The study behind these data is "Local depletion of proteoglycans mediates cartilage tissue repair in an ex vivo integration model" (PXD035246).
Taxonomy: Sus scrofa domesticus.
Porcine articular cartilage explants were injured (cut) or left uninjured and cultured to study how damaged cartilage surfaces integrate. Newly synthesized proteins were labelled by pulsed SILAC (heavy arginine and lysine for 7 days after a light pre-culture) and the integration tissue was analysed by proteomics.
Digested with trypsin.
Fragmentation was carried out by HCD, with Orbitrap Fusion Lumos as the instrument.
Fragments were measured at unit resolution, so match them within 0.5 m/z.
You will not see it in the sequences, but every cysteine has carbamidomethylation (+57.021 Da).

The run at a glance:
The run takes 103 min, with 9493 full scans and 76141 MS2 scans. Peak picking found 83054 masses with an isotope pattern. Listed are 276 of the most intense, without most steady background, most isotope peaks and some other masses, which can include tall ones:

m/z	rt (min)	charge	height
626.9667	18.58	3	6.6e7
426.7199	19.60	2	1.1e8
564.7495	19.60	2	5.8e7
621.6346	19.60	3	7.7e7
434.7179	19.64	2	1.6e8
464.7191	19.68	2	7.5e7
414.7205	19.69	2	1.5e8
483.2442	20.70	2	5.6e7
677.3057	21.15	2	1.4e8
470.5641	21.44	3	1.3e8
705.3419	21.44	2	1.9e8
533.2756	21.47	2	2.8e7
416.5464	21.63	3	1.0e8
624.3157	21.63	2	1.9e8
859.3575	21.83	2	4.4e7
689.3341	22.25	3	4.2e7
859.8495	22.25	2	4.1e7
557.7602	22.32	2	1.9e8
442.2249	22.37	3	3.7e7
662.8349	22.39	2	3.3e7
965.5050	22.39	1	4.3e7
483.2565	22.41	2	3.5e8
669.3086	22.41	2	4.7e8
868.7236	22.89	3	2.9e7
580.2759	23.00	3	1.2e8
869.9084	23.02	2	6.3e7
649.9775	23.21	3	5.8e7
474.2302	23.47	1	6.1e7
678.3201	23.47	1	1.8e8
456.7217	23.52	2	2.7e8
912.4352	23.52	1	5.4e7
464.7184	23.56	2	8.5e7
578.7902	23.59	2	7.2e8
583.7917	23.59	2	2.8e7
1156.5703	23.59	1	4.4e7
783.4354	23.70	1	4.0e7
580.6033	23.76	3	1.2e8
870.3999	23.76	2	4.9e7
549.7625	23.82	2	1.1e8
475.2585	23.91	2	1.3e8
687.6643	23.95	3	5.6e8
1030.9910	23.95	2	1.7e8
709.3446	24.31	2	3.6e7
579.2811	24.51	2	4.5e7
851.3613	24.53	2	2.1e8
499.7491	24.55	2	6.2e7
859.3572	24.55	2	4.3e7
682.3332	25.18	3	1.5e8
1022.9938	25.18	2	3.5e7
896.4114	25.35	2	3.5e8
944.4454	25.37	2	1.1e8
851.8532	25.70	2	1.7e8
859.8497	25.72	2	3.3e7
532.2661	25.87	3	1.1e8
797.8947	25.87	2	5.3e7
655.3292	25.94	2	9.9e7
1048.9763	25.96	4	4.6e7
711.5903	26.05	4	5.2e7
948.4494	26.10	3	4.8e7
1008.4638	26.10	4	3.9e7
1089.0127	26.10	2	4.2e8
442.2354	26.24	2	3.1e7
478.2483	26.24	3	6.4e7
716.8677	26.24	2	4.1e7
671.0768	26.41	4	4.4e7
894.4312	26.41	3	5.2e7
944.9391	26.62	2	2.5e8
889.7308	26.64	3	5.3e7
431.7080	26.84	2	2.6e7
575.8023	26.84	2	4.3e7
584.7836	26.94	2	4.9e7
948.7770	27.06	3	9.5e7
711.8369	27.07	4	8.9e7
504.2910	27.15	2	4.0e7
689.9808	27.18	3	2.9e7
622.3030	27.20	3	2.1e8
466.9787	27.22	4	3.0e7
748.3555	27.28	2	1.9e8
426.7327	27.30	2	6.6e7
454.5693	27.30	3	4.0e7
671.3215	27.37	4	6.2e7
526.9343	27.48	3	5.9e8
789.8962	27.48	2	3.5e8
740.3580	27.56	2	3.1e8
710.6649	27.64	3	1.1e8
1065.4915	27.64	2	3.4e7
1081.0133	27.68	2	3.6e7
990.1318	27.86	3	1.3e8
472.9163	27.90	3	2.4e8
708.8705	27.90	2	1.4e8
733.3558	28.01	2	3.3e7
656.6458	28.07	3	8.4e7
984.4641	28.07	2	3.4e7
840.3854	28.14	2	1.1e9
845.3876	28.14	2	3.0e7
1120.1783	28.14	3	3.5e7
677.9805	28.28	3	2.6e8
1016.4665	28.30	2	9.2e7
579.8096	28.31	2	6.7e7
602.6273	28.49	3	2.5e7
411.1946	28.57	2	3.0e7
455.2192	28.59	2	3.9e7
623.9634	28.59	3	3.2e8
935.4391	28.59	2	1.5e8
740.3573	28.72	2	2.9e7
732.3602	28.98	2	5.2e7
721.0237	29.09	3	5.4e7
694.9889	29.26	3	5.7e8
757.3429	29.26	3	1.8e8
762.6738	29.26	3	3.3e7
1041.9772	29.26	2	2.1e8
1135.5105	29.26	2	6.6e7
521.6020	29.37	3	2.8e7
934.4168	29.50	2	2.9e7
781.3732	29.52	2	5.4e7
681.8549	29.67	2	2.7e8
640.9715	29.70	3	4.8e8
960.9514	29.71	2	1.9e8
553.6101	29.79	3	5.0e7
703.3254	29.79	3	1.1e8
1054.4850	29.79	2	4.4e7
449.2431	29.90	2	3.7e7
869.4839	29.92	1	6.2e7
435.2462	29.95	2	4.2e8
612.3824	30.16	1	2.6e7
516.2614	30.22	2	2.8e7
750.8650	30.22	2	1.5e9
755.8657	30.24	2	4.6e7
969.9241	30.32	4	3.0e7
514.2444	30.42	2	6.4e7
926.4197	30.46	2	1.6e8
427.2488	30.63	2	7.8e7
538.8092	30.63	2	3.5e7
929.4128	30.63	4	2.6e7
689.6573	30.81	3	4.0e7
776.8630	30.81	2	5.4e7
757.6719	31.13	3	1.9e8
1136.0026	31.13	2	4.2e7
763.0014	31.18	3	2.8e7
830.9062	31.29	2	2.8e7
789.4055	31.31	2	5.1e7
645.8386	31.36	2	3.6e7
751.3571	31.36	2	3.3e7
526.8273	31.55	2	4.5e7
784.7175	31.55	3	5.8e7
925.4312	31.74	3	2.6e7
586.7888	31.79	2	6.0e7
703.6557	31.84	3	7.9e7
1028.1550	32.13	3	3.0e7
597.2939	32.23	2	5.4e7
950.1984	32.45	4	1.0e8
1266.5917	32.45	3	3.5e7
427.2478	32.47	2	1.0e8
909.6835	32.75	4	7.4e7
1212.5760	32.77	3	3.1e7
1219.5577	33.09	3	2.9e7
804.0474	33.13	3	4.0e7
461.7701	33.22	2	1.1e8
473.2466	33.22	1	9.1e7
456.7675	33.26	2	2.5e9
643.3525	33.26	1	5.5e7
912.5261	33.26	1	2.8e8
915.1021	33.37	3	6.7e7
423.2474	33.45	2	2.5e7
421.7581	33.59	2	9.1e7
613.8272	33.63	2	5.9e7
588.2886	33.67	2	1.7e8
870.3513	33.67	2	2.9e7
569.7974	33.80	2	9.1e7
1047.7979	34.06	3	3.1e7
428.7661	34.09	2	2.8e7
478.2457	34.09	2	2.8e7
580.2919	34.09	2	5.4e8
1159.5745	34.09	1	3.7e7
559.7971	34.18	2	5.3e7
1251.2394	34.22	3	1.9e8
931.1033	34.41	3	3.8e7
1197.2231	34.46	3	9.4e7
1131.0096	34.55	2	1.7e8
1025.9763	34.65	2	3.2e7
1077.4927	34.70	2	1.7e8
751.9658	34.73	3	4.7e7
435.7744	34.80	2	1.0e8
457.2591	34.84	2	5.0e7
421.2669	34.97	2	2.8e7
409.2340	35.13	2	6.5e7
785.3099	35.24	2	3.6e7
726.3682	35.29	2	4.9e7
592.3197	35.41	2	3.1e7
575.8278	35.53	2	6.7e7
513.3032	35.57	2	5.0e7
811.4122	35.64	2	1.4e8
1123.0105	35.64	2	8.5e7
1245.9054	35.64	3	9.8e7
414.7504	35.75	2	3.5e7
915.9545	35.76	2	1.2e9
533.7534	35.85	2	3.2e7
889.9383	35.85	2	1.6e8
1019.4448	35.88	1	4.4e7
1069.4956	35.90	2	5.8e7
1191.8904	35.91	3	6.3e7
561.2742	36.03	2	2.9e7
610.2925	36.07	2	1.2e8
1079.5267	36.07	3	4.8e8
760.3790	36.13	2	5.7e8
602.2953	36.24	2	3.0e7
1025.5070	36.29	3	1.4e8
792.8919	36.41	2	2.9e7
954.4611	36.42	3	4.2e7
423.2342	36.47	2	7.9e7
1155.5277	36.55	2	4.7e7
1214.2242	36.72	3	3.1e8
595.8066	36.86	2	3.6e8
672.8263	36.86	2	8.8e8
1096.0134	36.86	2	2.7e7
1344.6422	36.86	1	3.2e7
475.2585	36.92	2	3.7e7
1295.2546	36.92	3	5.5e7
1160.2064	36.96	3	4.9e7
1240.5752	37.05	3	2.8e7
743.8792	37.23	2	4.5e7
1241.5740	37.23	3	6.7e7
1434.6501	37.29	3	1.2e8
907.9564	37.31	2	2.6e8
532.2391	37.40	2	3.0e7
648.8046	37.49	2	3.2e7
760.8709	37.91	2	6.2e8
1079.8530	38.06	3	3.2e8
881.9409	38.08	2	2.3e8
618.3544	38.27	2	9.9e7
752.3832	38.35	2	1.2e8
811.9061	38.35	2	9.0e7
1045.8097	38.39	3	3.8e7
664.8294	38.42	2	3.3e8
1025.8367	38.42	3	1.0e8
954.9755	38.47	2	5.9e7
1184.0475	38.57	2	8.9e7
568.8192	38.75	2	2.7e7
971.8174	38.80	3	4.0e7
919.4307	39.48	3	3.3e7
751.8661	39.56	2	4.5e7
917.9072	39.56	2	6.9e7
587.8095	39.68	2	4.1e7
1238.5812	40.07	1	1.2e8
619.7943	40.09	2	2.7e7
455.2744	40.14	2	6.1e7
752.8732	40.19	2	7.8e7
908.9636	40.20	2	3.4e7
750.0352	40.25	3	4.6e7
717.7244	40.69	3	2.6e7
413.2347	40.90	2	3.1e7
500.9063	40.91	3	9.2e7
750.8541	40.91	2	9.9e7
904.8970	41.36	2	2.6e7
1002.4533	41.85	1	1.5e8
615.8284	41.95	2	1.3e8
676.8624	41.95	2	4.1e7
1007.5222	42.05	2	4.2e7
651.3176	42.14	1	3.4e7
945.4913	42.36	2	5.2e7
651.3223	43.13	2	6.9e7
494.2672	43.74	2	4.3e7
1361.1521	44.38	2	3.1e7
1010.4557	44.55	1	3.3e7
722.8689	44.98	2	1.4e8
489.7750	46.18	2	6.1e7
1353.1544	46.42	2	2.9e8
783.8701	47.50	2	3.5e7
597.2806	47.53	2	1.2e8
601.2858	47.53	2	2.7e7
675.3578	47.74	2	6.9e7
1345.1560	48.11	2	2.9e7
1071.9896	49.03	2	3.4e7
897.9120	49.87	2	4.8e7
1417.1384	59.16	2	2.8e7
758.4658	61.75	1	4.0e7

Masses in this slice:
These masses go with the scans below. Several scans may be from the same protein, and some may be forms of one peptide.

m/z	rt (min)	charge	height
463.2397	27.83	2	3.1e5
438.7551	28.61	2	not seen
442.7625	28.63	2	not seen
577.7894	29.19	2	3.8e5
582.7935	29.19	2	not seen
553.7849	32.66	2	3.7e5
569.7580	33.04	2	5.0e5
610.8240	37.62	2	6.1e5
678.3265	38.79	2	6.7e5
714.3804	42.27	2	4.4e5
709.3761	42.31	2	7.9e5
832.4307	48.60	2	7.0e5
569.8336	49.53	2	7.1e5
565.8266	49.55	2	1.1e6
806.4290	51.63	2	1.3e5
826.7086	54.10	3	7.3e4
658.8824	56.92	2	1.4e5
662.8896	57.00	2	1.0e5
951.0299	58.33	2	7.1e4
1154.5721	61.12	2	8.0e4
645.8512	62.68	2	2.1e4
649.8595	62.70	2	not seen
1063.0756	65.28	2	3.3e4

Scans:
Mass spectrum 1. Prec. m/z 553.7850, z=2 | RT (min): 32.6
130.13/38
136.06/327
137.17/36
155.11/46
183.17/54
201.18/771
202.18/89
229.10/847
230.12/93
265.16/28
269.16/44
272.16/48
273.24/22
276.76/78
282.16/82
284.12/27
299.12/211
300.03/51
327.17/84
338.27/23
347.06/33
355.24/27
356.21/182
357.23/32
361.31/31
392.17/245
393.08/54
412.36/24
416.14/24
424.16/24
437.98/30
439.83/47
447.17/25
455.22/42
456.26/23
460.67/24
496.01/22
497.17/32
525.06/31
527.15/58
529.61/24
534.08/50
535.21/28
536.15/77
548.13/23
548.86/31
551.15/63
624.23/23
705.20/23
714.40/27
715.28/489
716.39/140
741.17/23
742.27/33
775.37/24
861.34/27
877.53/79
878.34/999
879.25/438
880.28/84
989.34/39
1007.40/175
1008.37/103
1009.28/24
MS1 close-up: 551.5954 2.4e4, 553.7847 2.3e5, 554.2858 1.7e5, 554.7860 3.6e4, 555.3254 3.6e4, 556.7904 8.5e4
Ranked matches:
#1 VEYYPVSGGK[Label:13C(6)15N(2)]: 99%
Source protein: Collagen alpha-1(XII) chain (COL12A1, A0A4X1UX90)
Ion assignments: {"Y immonium": 136.06, "y1": 155.11, "a2": 201.18, "b2": 229.10, "y3": 269.16, "y4": 356.21, "y4 M+1": 357.23, "b3": 392.17, "b3 M+1": 393.08, "y5": 455.22, "a4": 527.15, "y7": 715.28, "y7 M+1": 716.39, "y8-NH3": 861.34, "y8": 878.34, "y8 M+1": 879.25, "y9-H2O": 989.34, "y9": 1007.40, "y9 M+1": 1008.37}

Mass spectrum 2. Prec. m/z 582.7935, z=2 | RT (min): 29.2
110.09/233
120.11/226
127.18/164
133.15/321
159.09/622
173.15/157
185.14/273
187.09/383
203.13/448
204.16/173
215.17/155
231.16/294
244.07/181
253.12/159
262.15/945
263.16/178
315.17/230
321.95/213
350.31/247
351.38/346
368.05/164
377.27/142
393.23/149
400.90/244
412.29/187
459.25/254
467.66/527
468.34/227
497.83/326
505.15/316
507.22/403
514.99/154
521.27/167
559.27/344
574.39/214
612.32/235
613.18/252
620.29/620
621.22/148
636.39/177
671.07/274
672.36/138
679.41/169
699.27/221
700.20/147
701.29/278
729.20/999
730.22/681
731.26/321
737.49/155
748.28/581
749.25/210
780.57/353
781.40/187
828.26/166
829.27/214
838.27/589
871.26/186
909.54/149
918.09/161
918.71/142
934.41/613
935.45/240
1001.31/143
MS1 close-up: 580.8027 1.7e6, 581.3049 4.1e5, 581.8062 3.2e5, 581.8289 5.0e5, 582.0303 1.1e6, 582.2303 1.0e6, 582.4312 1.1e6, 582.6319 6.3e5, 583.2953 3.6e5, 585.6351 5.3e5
Ranked matches:
#1 TEWQLNAHR[Label:13C(6)15N(4)]: 99%
Source protein: Collagen alpha-1(XII) chain (COL12A1, A0A4X1UX90)
Ion assignments: {"H immonium": 110.09, "W immonium": 159.09, "y1": 185.14, "a2": 203.13, "b2": 231.16, "y3": 393.23, "y7 2+": 467.66, "y4": 507.22, "y5": 620.29, "y5 M+1": 621.22, "y6": 748.28, "y6 M+1": 749.25, "y7": 934.41, "y7 M+1": 935.45}

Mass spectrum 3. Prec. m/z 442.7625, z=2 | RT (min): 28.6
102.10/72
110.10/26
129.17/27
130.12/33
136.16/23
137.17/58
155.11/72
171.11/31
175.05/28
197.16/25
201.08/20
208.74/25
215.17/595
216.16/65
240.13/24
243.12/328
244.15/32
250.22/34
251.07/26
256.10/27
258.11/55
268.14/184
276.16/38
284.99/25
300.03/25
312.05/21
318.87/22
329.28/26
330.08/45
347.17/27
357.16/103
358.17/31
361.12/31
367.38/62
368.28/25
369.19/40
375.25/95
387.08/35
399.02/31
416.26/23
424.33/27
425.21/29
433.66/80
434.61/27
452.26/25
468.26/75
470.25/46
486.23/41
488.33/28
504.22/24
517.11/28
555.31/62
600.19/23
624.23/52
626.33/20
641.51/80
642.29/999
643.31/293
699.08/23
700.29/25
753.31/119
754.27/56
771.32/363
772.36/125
Ranked matches:
#1 LESSTVLK[Label:13C(6)15N(2)]: 99%
Source protein: Collagen alpha-1(XII) chain (COL12A1, A0A4X1UX90)
Ion assignments: {"y1": 155.11, "a2": 215.17, "b2": 243.12, "y2": 268.14, "b3-H2O": 312.05, "b3": 330.08, "precursor-H2O 2+": 433.66, "y4": 468.26, "y5": 555.31, "y6": 642.29, "y6 M+1": 643.31, "y7-H2O": 753.31, "y7": 771.32, "y7 M+1": 772.36}

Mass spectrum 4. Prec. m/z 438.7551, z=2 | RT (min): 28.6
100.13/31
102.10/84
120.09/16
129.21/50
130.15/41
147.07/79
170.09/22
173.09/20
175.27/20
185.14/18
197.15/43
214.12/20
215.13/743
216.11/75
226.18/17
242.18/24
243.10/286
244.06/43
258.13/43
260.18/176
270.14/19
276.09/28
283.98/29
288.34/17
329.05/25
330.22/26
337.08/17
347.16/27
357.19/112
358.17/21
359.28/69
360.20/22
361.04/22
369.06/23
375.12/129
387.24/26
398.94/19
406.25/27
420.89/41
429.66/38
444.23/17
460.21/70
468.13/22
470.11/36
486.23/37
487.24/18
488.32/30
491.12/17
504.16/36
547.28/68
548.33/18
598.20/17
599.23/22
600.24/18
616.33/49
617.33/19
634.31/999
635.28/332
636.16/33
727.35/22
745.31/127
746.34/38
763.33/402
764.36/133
Compared with scan 3, this peptide measures about 8.01 Da lighter. Shared peaks include scan 3's b2 and b3. Shifted by that mass: that scan's y1 to 147.07, y2 to 260.18, y4 to 460.21, y5 to 547.28, y6 to 634.31.
Ranked matches:
#1 LESSTVLK: 99%
Source protein: Collagen alpha-1(XII) chain (COL12A1, A0A4X1UX90)
Ion assignments: {"y1": 147.07, "a2": 215.13, "y2-H2O": 242.18, "b2": 243.10, "y2": 260.18, "b3": 330.22, "y3": 359.28, "y3 M+1": 360.20, "y4": 460.21, "y5": 547.28, "y5 M+1": 548.33, "b6-H2O": 599.23, "y6-H2O": 616.33, "y6": 634.31, "y6 M+1": 635.28, "y7-H2O": 745.31, "y7": 763.33, "y7 M+1": 764.36}

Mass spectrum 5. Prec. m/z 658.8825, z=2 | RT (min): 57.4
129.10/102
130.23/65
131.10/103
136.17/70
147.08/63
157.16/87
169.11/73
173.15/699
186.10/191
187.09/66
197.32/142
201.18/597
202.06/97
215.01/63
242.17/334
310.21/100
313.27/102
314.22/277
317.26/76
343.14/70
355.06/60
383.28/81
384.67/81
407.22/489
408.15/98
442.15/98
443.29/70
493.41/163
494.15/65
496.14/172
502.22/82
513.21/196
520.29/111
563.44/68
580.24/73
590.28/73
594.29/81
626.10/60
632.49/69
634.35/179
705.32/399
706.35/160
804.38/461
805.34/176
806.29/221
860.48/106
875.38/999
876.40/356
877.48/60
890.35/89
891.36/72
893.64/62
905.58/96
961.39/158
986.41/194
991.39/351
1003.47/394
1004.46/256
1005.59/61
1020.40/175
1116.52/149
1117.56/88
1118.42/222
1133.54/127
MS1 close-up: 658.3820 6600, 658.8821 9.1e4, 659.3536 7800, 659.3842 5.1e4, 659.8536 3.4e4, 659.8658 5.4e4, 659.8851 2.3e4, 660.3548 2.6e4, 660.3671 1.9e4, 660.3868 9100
Ranked matches:
#1 SLLQAVANLPYK: 99%
Source protein: Collagen alpha-1(XII) chain (COL12A1, A0A4X1UX90)
Ion assignments: {"y1-H2O": 129.10, "Y immonium": 136.17, "y1": 147.08, "a2": 173.15, "b2": 201.18, "y2": 310.21, "b3": 314.22, "y3": 407.22, "y3 M+1": 408.15, "b4": 442.15, "b5-NH3": 496.14, "y4-H2O or y9 2+": 502.22, "b5": 513.21, "y4": 520.29, "b6-H2O": 594.29, "y5": 634.35, "y6": 705.32, "y6 M+1": 706.35, "y7": 804.38, "y7 M+1": 805.34, "y8": 875.38, "y8 M+1": 876.40, "y9-NH3": 986.41, "y9": 1003.47, "y9 M+1": 1004.46, "y10": 1116.52, "y10 M+1": 1117.56}

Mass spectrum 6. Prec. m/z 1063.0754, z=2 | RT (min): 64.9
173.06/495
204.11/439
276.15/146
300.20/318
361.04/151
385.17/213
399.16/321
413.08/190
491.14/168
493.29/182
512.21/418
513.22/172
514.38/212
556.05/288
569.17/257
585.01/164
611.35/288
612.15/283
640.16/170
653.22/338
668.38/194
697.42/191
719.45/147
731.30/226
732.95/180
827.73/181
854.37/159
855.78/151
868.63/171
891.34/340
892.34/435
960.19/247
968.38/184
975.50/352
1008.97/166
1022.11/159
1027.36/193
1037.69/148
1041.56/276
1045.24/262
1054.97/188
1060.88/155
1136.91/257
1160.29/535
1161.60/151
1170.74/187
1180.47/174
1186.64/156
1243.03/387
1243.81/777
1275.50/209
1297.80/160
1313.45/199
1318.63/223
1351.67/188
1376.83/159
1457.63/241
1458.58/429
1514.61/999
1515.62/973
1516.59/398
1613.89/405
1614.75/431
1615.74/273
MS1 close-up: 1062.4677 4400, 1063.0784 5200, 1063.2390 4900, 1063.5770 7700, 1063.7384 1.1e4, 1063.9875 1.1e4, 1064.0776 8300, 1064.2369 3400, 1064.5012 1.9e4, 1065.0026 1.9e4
Ranked matches:
#1 LGELVVGPYDNTVVLEELR[Label:13C(6)15N(4)]: 80%
#2 none of these: 20%
Source protein: Collagen alpha-1(XII) chain (COL12A1, A0A4X1UX90), if the peptide is right
Ion assignments: {"b3": 300.20, "a4": 385.17, "b4": 413.08, "b5": 512.21, "b5 M+1": 513.22, "y4": 556.05, "b6": 611.35, "b7": 668.38, "y8": 968.38, "y10-NH3": 1180.47, "y12": 1457.63, "y13": 1514.61, "y13 M+1": 1515.62, "y14": 1613.89, "y14 M+1": 1614.75}

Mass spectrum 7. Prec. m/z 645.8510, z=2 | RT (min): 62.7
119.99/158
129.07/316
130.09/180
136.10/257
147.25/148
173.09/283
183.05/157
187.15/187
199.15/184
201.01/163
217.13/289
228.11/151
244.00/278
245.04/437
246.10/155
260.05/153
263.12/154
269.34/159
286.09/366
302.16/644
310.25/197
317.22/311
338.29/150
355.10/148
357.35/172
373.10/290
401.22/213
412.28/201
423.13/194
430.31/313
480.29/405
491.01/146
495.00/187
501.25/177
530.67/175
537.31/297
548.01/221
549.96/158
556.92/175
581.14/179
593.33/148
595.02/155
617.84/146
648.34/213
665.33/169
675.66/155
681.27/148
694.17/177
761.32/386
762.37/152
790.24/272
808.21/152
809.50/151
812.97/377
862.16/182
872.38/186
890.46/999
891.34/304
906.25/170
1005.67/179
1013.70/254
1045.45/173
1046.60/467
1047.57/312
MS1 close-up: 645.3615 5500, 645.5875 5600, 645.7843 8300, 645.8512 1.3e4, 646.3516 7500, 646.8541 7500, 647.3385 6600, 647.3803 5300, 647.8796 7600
Ranked matches:
#1 DEGVELFAIGIK: 99%
Source protein: Collagen alpha-1(XII) chain (COL12A1, A0A4X1UX90)
Ion assignments: {"F immonium": 119.99, "y1-H2O": 129.07, "a2": 217.13, "b2": 245.04, "y2": 260.05, "b3": 302.16, "y3": 317.22, "a4": 373.10, "b4": 401.22, "y4-H2O": 412.28, "y4": 430.31, "y5": 501.25, "y6": 648.34, "y7": 761.32, "y7 M+1": 762.37, "b7": 790.24, "y8": 890.46, "y8 M+1": 891.34, "y10": 1046.60, "y10 M+1": 1047.57}

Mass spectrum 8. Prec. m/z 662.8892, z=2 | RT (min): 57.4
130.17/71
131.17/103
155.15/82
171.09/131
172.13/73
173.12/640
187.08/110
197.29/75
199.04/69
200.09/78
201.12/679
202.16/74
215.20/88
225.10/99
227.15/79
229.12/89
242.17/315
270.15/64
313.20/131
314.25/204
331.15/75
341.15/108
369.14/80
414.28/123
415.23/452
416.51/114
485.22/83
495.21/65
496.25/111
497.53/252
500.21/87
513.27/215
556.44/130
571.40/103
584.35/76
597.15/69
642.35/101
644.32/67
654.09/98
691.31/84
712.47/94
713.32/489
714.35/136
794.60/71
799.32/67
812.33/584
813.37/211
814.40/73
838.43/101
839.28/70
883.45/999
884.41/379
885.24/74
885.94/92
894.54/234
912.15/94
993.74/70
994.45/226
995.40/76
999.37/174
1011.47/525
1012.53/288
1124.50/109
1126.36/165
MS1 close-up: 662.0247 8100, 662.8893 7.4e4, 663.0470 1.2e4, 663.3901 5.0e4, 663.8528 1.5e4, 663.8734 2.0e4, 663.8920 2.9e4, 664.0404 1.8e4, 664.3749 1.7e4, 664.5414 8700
Relative to scan 5, the neutral mass is about 8.01 Da heavier. Recurring here: that scan's b2, b3 and b5. Moved by the same mass: that scan's y1 to 155.15, y3 to 415.23, y5 to 642.35, y6 to 713.32, y7 to 812.33.
Ranked matches:
#1 SLLQAVANLPYK[Label:13C(6)15N(2)]: 99%
Source protein: Collagen alpha-1(XII) chain (COL12A1, A0A4X1UX90)
Ion assignments: {"y1": 155.15, "a2": 173.12, "b2": 201.12, "b3": 314.25, "a4": 414.28, "y3": 415.23, "a5": 485.22, "b5-H2O": 495.21, "b5-NH3": 496.25, "b5": 513.27, "a6": 584.35, "y5": 642.35, "precursor-H2O 2+": 654.09, "y6": 713.32, "y6 M+1": 714.35, "y7": 812.33, "y7 M+1": 813.37, "y8": 883.45, "y8 M+1": 884.41, "y9": 1011.47, "y9 M+1": 1012.53, "y10": 1124.50}

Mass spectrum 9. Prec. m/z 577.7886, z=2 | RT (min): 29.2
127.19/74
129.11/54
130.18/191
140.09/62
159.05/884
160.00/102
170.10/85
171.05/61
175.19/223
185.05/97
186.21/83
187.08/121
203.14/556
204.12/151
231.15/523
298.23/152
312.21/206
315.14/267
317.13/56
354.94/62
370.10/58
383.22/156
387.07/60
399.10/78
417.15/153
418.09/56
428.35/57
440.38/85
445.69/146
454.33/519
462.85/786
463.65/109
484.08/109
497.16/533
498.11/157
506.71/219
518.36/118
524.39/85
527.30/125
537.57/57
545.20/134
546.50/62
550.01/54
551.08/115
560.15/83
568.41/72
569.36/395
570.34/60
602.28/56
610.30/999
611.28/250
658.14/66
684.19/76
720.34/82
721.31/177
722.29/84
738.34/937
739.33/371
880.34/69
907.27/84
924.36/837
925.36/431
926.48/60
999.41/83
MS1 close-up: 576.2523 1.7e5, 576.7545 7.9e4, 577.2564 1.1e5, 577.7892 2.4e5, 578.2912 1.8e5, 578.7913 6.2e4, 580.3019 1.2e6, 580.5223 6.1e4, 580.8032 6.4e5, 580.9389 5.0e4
Relative to scan 2, this peptide measures about 10.01 Da lighter. Shared peaks include scan 2's b2. Moved by the same mass: scan 2's y1 to 175.19, y3 to 383.22, y4 to 497.16, y5 to 610.30, y6 to 738.34.
Ranked matches:
#1 TEWQLNAHR: 99%
Source protein: Collagen alpha-1(XII) chain (COL12A1, A0A4X1UX90)
Ion assignments: {"W immonium": 159.05, "y1": 175.19, "a2": 203.14, "b2": 231.15, "y2": 312.21, "y3": 383.22, "b3-H2O": 399.10, "b3": 417.15, "b3 M+1": 418.09, "y7 2+": 462.85, "y4": 497.16, "y4 M+1": 498.11, "y8 2+ or b4-H2O": 527.30, "b4": 545.20, "y5": 610.30, "y5 M+1": 611.28, "b5": 658.14, "y6-NH3": 721.31, "y6-NH3 M+1": 722.29, "y6": 738.34, "y6 M+1": 739.33, "y7": 924.36, "y7 M+1": 925.36}

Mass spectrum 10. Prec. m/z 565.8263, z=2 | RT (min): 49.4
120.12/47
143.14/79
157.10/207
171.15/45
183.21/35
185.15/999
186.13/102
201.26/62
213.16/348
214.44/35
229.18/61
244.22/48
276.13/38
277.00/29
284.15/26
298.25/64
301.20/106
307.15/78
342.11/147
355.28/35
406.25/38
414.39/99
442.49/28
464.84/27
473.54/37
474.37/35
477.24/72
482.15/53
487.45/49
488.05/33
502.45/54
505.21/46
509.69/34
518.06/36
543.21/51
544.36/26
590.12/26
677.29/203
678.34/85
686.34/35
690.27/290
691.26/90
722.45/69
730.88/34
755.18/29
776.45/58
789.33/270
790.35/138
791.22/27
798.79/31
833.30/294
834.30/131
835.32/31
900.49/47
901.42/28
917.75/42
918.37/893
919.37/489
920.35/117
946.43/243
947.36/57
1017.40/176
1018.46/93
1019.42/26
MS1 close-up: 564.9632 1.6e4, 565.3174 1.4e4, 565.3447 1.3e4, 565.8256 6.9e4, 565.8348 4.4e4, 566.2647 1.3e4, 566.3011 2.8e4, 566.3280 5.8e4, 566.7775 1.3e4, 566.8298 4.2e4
Ranked matches:
#1 IVEVFEIGPK: 99%
Source protein: Collagen alpha-1(XII) chain (COL12A1, A0A4X1UX90)
Ion assignments: {"F immonium": 120.12, "a2": 185.15, "b2": 213.16, "y2": 244.22, "y3-NH3": 284.15, "y3": 301.20, "b3": 342.11, "y4": 414.39, "y5": 543.21, "y6": 690.27, "y6 M+1": 691.26, "y7": 789.33, "y7 M+1": 790.35, "y8-H2O": 900.49, "y8": 918.37, "y8 M+1": 919.37, "y9": 1017.40, "y9 M+1": 1018.46}

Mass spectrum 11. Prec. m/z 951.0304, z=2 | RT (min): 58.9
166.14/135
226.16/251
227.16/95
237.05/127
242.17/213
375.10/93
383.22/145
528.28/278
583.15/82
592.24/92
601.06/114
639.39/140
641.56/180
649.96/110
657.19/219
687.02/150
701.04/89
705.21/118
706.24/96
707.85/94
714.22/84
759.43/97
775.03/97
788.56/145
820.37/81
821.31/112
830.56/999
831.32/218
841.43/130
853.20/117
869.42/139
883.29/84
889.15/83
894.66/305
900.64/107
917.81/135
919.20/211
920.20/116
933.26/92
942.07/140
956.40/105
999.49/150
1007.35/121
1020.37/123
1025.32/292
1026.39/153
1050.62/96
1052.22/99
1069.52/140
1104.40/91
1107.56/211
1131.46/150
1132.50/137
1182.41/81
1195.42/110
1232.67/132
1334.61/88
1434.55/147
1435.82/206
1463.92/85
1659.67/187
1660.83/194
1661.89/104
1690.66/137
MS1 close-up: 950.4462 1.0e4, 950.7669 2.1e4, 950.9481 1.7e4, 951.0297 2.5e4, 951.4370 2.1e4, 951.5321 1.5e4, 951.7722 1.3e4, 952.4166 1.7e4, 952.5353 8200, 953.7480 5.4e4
Ranked matches:
#1 LQPQTTYDITVLPIYK[Label:13C(6)15N(2)]: 99%
Source protein: Collagen alpha-1(XII) chain (COL12A1, A0A4X1UX90)
Ion assignments: {"b2": 242.17, "y4": 528.28, "y14 2+": 830.56, "y7": 841.43, "y15 2+": 894.66, "precursor-H2O 2+": 942.07, "y9": 1069.52, "y10": 1232.67, "y12": 1434.55, "y14": 1659.67, "y14 M+1": 1660.83}

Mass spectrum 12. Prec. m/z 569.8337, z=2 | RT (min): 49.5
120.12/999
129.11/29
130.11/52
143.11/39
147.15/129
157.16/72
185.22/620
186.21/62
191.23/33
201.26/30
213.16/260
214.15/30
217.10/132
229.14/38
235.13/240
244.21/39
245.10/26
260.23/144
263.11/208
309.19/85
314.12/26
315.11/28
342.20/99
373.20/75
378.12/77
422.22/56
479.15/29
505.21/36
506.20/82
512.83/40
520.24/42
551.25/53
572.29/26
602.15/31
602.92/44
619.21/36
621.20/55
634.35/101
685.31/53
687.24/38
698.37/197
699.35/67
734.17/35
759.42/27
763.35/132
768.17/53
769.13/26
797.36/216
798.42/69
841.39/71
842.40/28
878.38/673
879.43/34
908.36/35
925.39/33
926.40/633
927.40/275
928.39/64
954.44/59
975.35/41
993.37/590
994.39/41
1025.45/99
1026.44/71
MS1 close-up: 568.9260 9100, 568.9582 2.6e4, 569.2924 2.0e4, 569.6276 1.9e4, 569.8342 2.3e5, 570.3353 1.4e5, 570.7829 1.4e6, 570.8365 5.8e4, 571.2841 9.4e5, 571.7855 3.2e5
Relative to scan 10, the neutral mass is about 8.01 Da heavier. The peaks in common include scan 10's b2 and b3. Shifted by that mass: scan 10's y3 to 309.19, y4 to 422.22, y5 to 551.25, y6 to 698.37, y7 to 797.36.
Ranked matches:
#1 IVEVFEIGPK[Label:13C(6)15N(2)]: 99%
Source protein: Collagen alpha-1(XII) chain (COL12A1, A0A4X1UX90)
Ion assignments: {"F immonium": 120.12, "a2": 185.22, "b2": 213.16, "y2-NH3": 235.13, "y3": 309.19, "a3": 314.12, "b3": 342.20, "y4": 422.22, "y5": 551.25, "y6": 698.37, "y7": 797.36, "y7 M+1": 798.42, "y8": 926.40, "y8 M+1": 927.40, "y9": 1025.45, "y9 M+1": 1026.44}

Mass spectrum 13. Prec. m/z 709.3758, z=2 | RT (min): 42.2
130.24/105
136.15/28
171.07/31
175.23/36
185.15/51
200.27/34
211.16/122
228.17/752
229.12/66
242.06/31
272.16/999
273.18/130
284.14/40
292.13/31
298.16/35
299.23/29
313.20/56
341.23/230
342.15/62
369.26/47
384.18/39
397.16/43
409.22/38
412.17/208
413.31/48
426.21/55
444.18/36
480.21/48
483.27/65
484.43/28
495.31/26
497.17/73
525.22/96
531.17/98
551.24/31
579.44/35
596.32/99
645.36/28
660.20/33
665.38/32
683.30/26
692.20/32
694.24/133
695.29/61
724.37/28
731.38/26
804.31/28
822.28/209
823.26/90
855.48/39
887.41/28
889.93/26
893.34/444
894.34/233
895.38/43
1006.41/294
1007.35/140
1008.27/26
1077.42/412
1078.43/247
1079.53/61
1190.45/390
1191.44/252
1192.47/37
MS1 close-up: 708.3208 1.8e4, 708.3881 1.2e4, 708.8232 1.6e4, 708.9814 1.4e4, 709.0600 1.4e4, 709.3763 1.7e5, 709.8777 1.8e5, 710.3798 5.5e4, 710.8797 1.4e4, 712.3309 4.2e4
Ranked matches:
#1 VQIALAQYSGDPR: 99%
Source protein: Collagen alpha-1(XII) chain (COL12A1, A0A4X1UX90)
Ion assignments: {"Y immonium": 136.15, "b2-NH3": 211.16, "b2": 228.17, "y2": 272.16, "a3": 313.20, "b3": 341.23, "a4": 384.18, "b4": 412.17, "b4 M+1": 413.31, "y4-H2O": 426.21, "y4": 444.18, "a5": 497.17, "b5": 525.22, "y5": 531.17, "b6": 596.32, "y6": 694.24, "y6 M+1": 695.29, "b7": 724.37, "y7-H2O": 804.31, "y7": 822.28, "y7 M+1": 823.26, "b8": 887.41, "y8": 893.34, "y8 M+1": 894.34, "y9": 1006.41, "y9 M+1": 1007.35, "y10": 1077.42, "y10 M+1": 1078.43, "y11": 1190.45, "y11 M+1": 1191.44}

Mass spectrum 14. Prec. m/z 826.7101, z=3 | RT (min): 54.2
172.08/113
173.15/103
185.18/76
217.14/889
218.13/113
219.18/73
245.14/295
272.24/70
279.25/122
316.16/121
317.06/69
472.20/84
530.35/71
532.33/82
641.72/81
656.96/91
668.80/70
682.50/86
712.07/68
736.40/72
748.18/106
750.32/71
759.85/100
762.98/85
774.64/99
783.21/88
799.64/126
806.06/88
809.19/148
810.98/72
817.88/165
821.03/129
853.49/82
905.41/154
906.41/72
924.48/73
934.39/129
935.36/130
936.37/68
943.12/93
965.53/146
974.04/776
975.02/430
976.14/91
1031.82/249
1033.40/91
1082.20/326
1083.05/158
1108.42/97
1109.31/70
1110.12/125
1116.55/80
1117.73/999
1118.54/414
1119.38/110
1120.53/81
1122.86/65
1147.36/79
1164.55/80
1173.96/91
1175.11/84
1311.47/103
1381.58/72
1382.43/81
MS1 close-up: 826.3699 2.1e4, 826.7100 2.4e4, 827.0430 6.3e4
Ranked matches:
#1 MIATDPDDTHAYNVADFESLSR[Label:13C(6)15N(4)]: 99%
Source protein: Collagen alpha-1(XII) chain (COL12A1, A0A4X1UX90)
Ion assignments: {"y1": 185.18, "a2": 217.14, "b2": 245.14, "y2": 272.24, "b3": 316.16, "y4": 472.20, "b5": 532.33, "y6": 748.18, "y13 2+": 759.85, "y21 3+": 783.21, "precursor-H2O 3+": 821.03, "y8": 934.39, "y17 2+": 974.04, "y18 2+": 1031.82, "y9": 1033.40, "y19 2+": 1082.20, "y20-H2O 2+": 1108.42, "y20 2+": 1117.73, "y21 2+": 1173.96, "y12": 1381.58}

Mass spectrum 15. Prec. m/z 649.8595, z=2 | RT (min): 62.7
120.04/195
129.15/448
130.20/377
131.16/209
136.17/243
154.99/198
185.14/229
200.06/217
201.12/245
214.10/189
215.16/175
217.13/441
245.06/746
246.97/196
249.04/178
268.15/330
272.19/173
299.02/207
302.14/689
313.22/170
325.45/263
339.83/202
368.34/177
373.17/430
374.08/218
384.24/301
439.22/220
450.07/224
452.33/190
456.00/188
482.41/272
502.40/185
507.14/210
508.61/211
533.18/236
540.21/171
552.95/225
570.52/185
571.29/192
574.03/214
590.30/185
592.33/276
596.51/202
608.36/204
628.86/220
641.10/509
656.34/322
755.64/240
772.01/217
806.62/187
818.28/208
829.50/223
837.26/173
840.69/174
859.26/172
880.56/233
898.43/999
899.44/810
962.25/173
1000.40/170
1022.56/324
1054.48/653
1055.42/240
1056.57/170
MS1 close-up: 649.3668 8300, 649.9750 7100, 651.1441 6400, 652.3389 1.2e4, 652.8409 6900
Relative to scan 7, this peptide measures about 8.02 Da heavier. Shared peaks include scan 7's b2 and b3. Moved by the same mass: that scan's y2 to 268.15, y6 to 656.34, y8 to 898.43, y10 to 1054.48.
Ranked matches:
#1 DEGVELFAIGIK[Label:13C(6)15N(2)]: 99%
Source protein: Collagen alpha-1(XII) chain (COL12A1, A0A4X1UX90)
Ion assignments: {"F immonium": 120.04, "y1": 154.99, "a2": 217.13, "b2": 245.06, "y2": 268.15, "b3": 302.14, "a4": 373.17, "y11 2+": 592.33, "precursor-H2O 2+": 641.10, "y6": 656.34, "y8": 898.43, "y10": 1054.48, "y10 M+1": 1055.42}

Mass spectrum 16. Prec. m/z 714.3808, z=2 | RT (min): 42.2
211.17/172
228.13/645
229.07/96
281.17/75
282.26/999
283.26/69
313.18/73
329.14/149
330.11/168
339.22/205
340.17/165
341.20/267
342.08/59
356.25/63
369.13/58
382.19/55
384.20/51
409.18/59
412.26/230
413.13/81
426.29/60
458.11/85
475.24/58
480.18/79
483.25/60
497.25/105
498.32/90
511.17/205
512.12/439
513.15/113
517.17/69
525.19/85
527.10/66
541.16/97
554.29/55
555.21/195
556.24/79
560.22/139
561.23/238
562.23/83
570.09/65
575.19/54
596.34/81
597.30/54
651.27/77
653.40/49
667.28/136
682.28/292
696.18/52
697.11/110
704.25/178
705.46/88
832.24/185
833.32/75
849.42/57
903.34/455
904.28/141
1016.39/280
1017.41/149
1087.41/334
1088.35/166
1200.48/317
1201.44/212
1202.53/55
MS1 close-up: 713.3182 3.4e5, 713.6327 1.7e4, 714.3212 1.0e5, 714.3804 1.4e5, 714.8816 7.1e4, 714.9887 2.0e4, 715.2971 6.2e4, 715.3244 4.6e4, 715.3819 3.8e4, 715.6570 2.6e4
Against scan 13, this peptide measures about 10.01 Da heavier. Shared peaks include that scan's b2, b3, b4, b5 and b6. Shifted by that mass: that scan's y2 to 282.26, y5 to 541.16, y6 to 704.25, y7 to 832.24, y8 to 903.34.
Ranked matches:
#1 VQIALAQYSGDPR[Label:13C(6)15N(4)]: 99%
Source protein: Collagen alpha-1(XII) chain (COL12A1, A0A4X1UX90)
Ion assignments: {"b2-NH3": 211.17, "b2": 228.13, "y2": 282.26, "a3": 313.18, "b3": 341.20, "a4": 384.20, "b4": 412.26, "b4 M+1": 413.13, "a5": 497.25, "b5": 525.19, "y5": 541.16, "b6": 596.34, "y6": 704.25, "y7": 832.24, "y7 M+1": 833.32, "y8": 903.34, "y8 M+1": 904.28, "y9": 1016.39, "y9 M+1": 1017.41, "y10": 1087.41, "y10 M+1": 1088.35, "y11": 1200.48, "y11 M+1": 1201.44}

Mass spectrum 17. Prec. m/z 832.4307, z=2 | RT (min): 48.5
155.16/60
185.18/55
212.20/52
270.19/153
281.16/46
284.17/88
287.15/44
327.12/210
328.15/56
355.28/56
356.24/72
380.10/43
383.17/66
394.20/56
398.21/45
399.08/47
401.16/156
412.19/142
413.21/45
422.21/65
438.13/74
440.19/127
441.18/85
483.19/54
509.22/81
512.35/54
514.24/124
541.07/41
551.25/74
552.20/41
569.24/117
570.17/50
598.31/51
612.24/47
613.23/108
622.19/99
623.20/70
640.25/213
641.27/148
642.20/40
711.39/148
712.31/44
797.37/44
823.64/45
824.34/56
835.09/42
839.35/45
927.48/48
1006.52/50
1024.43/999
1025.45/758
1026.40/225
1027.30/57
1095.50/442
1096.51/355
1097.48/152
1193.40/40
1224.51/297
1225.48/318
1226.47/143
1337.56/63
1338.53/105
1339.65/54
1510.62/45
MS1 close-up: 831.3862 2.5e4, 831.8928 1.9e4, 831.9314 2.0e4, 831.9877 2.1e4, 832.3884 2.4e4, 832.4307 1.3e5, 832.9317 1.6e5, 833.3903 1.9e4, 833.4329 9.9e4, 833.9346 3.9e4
Ranked matches:
#1 GPGDLEAPSNLVISER[Label:13C(6)15N(4)]: 99%
Source protein: Collagen alpha-1(XII) chain (COL12A1, A0A4X1UX90)
Ion assignments: {"b2": 155.16, "y1": 185.18, "b3": 212.20, "b4": 327.12, "y3-H2O": 383.17, "y3": 401.16, "a5": 412.19, "b5-H2O": 422.21, "b5": 440.19, "y4": 514.24, "b6-H2O": 551.25, "b6": 569.24, "b6 M+1": 570.17, "a7": 612.24, "y5": 613.23, "b7-H2O": 622.19, "b7": 640.25, "b9": 824.34, "y8": 927.48, "y9-H2O": 1006.52, "y9": 1024.43, "y9 M+1": 1025.45, "y10": 1095.50, "y10 M+1": 1096.51, "y11": 1224.51, "y12": 1337.56}

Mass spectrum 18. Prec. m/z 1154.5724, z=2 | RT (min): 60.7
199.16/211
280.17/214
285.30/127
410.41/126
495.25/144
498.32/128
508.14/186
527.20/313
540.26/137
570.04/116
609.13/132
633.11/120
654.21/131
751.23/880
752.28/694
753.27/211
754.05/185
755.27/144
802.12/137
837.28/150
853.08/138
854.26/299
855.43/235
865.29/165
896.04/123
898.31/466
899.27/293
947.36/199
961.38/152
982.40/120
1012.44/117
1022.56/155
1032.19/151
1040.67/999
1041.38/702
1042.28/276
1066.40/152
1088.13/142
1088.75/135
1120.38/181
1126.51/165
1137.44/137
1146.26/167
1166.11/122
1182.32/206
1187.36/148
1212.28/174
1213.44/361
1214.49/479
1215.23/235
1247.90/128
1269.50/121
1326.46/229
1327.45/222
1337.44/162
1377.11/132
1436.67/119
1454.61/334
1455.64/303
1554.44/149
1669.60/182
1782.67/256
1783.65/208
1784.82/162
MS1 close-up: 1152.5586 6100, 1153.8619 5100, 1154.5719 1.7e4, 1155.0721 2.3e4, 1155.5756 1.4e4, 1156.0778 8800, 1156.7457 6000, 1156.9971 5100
Ranked matches:
#1 VEPTVNDVQLSDLFPNTEYK: 99%
Source protein: Collagen alpha-1(XII) chain (COL12A1, A0A4X1UX90)
Ion assignments: {"b5-H2O": 508.14, "y4": 540.26, "y5": 654.21, "y6": 751.23, "b7": 755.27, "b8-NH3": 837.28, "b8": 854.26, "y7": 898.31, "y7 M+1": 899.27, "b9": 982.40, "y18 2+": 1040.67, "y9": 1126.51, "y10": 1213.44, "a12": 1269.50, "y11": 1326.46, "y11 M+1": 1327.45, "y12": 1454.61, "y12 M+1": 1455.64, "y15": 1782.67, "y15 M+1": 1783.65}

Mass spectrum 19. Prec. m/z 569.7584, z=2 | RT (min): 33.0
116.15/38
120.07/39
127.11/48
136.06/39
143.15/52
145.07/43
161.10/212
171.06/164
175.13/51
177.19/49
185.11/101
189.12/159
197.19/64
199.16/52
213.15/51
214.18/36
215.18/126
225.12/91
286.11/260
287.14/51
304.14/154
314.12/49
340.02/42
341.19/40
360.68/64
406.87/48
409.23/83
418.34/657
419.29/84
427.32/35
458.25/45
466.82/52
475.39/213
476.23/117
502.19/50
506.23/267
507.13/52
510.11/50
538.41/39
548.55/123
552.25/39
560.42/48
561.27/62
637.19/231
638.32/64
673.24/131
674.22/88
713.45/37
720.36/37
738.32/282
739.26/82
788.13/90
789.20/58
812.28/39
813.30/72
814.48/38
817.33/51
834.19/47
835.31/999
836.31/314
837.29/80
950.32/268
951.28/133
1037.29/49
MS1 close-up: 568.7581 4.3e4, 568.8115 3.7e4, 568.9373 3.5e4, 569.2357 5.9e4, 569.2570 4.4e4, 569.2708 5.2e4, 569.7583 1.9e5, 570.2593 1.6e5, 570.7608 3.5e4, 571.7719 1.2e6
Ranked matches:
#1 TSDPTMSSFR[Label:13C(6)15N(4)]: 99%
Source protein: Collagen alpha-1(XII) chain (COL12A1, A0A4X1UX90)
Ion assignments: {"F immonium": 120.07, "a2": 161.10, "b2-H2O": 171.06, "y1": 185.11, "b2": 189.12, "b3-H2O": 286.11, "b3": 304.14, "y2-H2O": 314.12, "y7-H2O 2+": 409.23, "y7 2+": 418.34, "b5": 502.19, "y4": 506.23, "y4 M+1": 507.13, "y5": 637.19, "y5 M+1": 638.32, "y6": 738.32, "y6 M+1": 739.26, "y7-H2O": 817.33, "y7": 835.31, "y7 M+1": 836.31, "y8": 950.32, "y8 M+1": 951.28, "y9": 1037.29}

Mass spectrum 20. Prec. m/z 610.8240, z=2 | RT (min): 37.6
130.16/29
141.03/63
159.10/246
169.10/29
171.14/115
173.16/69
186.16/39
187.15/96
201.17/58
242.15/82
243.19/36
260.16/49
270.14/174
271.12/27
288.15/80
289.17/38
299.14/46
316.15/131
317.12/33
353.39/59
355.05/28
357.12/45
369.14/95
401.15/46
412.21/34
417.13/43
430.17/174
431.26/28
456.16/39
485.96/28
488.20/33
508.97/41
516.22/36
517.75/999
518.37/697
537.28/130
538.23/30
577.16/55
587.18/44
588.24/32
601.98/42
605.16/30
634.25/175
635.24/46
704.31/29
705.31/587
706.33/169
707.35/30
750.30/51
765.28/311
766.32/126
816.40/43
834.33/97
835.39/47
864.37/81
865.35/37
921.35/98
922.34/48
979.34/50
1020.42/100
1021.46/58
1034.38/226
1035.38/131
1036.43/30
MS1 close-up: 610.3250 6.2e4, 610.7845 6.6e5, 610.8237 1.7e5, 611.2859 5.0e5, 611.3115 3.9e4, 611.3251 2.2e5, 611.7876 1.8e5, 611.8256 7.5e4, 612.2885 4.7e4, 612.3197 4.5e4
Ranked matches:
#1 VTWEPAPGEVK[Label:13C(6)15N(2)]: 45%
#2 none of these: 55%
Source protein: Collagen alpha-1(XII) chain (COL12A1, A0A4X1UX90), if the peptide is right
Ion assignments: {"W immonium": 159.10, "a2": 173.16, "b2": 201.17, "b3-H2O": 369.14, "a4": 488.20, "b4": 516.22, "y5": 537.28, "y5 M+1": 538.23, "y7": 705.31, "y7 M+1": 706.33, "y8-H2O": 816.40, "y8": 834.33, "y8 M+1": 835.39, "y9": 1020.42, "y9 M+1": 1021.46}

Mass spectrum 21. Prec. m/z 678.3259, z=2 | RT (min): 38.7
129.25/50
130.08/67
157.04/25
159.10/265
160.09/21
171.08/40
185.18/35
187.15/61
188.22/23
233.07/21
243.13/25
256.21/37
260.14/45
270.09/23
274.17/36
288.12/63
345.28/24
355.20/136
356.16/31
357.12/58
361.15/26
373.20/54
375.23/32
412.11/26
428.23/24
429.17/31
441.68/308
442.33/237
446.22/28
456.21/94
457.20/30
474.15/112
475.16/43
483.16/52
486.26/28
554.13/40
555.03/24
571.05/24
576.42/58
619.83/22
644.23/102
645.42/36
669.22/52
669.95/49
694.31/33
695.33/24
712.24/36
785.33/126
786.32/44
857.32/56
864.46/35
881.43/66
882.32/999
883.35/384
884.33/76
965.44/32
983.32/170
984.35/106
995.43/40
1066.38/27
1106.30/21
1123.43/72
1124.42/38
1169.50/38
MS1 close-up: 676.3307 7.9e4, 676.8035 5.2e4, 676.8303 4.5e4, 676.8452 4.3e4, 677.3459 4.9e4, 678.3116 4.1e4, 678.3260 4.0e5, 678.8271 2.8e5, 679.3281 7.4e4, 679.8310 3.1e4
Ranked matches:
#1 VSWTPPSDSVDR[Label:13C(6)15N(4)]: 99%
Source protein: Collagen alpha-1(XII) chain (COL12A1, A0A4X1UX90)
Ion assignments: {"y1": 185.18, "b2": 187.15, "b3-H2O": 355.20, "b3-H2O M+1": 356.16, "b3": 373.20, "y8 2+": 441.68, "a4": 446.22, "b4-H2O": 456.21, "b4-H2O M+1": 457.20, "b4": 474.15, "b4 M+1": 475.16, "y4": 486.26, "y7": 785.33, "y7 M+1": 786.32, "y8-H2O": 864.46, "y8": 882.32, "y8 M+1": 883.35, "y9-H2O": 965.44, "y9": 983.32, "y9 M+1": 984.35, "y10": 1169.50}

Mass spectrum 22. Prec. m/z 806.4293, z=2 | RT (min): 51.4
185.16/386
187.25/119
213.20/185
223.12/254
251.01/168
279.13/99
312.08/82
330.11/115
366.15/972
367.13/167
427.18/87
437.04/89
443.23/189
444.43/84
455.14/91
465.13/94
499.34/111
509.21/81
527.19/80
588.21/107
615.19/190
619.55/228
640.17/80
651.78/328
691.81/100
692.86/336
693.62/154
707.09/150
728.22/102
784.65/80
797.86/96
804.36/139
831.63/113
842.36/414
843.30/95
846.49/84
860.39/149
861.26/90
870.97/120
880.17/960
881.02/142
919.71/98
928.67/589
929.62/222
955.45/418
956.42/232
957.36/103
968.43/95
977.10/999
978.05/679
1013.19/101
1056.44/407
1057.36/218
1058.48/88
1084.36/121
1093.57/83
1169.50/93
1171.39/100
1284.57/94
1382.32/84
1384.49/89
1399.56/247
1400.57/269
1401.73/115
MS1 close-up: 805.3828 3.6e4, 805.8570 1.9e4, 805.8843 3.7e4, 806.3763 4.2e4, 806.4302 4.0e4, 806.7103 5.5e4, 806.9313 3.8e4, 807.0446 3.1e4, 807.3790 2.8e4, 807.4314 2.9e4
Ranked matches:
#1 IVDDLTINLCNSVK[Label:13C(6)15N(2)]: 99%
Source protein: Collagen alpha-1(XII) chain (COL12A1, A0A4X1UX90)
Ion assignments: {"a2": 185.16, "b2": 213.20, "b4": 443.23, "y4": 455.14, "y5": 615.19, "y6": 728.22, "y7": 842.36, "y7 M+1": 843.30, "y8": 955.45, "y8 M+1": 956.42, "y9": 1056.44, "y9 M+1": 1057.36, "y10": 1169.50, "y11": 1284.57, "y12": 1399.56, "y12 M+1": 1400.57}

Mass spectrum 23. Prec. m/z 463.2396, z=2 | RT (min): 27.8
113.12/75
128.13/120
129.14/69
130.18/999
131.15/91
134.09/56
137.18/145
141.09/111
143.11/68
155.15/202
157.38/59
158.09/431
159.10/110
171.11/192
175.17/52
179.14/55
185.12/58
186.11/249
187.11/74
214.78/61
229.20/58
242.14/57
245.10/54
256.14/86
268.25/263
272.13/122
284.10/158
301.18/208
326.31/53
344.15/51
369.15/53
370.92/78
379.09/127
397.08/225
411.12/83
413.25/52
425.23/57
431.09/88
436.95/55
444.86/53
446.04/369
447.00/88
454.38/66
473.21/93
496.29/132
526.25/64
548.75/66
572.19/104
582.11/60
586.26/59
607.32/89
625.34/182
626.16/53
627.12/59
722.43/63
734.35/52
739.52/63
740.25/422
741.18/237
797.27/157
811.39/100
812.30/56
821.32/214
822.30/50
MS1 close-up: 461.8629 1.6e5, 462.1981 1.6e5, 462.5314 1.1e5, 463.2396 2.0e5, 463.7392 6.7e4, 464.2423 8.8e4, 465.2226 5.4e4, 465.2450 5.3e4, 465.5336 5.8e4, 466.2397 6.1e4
Ranked matches:
#1 NADEVELK[Label:13C(6)15N(2)]: 99%
Source protein: Collagen alpha-1(XII) chain (COL12A1, A0A4X1UX90)
Ion assignments: {"y1-H2O": 137.18, "y1": 155.15, "a2": 158.09, "b2": 186.11, "y2": 268.25, "b3-NH3": 284.10, "b3": 301.18, "y3": 397.08, "y4": 496.29, "y5-H2O": 607.32, "y5": 625.34, "y5 M+1": 626.16, "y6-H2O": 722.43, "y6": 740.25, "y6 M+1": 741.18, "y7": 811.39, "y7 M+1": 812.30}

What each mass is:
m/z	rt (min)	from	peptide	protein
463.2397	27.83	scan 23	NADEVELK[Label:13C(6)15N(2)]	COL12A1
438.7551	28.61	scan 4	LESSTVLK	COL12A1
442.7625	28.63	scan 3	LESSTVLK[Label:13C(6)15N(2)]	COL12A1
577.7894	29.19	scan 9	TEWQLNAHR	COL12A1
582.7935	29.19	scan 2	TEWQLNAHR[Label:13C(6)15N(4)]	COL12A1
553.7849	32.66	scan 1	VEYYPVSGGK[Label:13C(6)15N(2)]	COL12A1
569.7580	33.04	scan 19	TSDPTMSSFR[Label:13C(6)15N(4)]	COL12A1
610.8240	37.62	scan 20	VTWEPAPGEVK[Label:13C(6)15N(2)] (only a guess)	COL12A1, if the peptide is right
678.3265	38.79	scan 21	VSWTPPSDSVDR[Label:13C(6)15N(4)]	COL12A1
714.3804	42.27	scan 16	VQIALAQYSGDPR[Label:13C(6)15N(4)]	COL12A1
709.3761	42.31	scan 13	VQIALAQYSGDPR	COL12A1
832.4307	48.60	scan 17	GPGDLEAPSNLVISER[Label:13C(6)15N(4)]	COL12A1
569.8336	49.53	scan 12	IVEVFEIGPK[Label:13C(6)15N(2)]	COL12A1
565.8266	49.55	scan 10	IVEVFEIGPK	COL12A1
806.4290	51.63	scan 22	IVDDLTINLCNSVK[Label:13C(6)15N(2)]	COL12A1
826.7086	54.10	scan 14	MIATDPDDTHAYNVADFESLSR[Label:13C(6)15N(4)]	COL12A1
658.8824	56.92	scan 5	SLLQAVANLPYK	COL12A1
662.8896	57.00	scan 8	SLLQAVANLPYK[Label:13C(6)15N(2)]	COL12A1
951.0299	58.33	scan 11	LQPQTTYDITVLPIYK[Label:13C(6)15N(2)]	COL12A1
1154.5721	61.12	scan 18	VEPTVNDVQLSDLFPNTEYK	COL12A1
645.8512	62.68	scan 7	DEGVELFAIGIK	COL12A1
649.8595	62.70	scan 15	DEGVELFAIGIK[Label:13C(6)15N(2)]	COL12A1
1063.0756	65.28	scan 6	LGELVVGPYDNTVVLEELR[Label:13C(6)15N(4)] (uncertain)	COL12A1, if the peptide is right

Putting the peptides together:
- Scans 1, 2, 3, 4, 5, 7, 8, 9, 10, 11, 12, 13, 14, 15, 16, 17, 18, 19, 21, 22 and 23: 15 peptides of Collagen alpha-1(XII) chain (COL12A1, A0A4X1UX90). These scans cover residues 1056-1071, 1096-1105, 1226-1235, 1237-1258, 1262-1273, 1326-1397, 1404-1415, 1418-1427, 1436-1443 and 1524-1543 of its 3120 residues. Scans 6 and 20 may belong here too.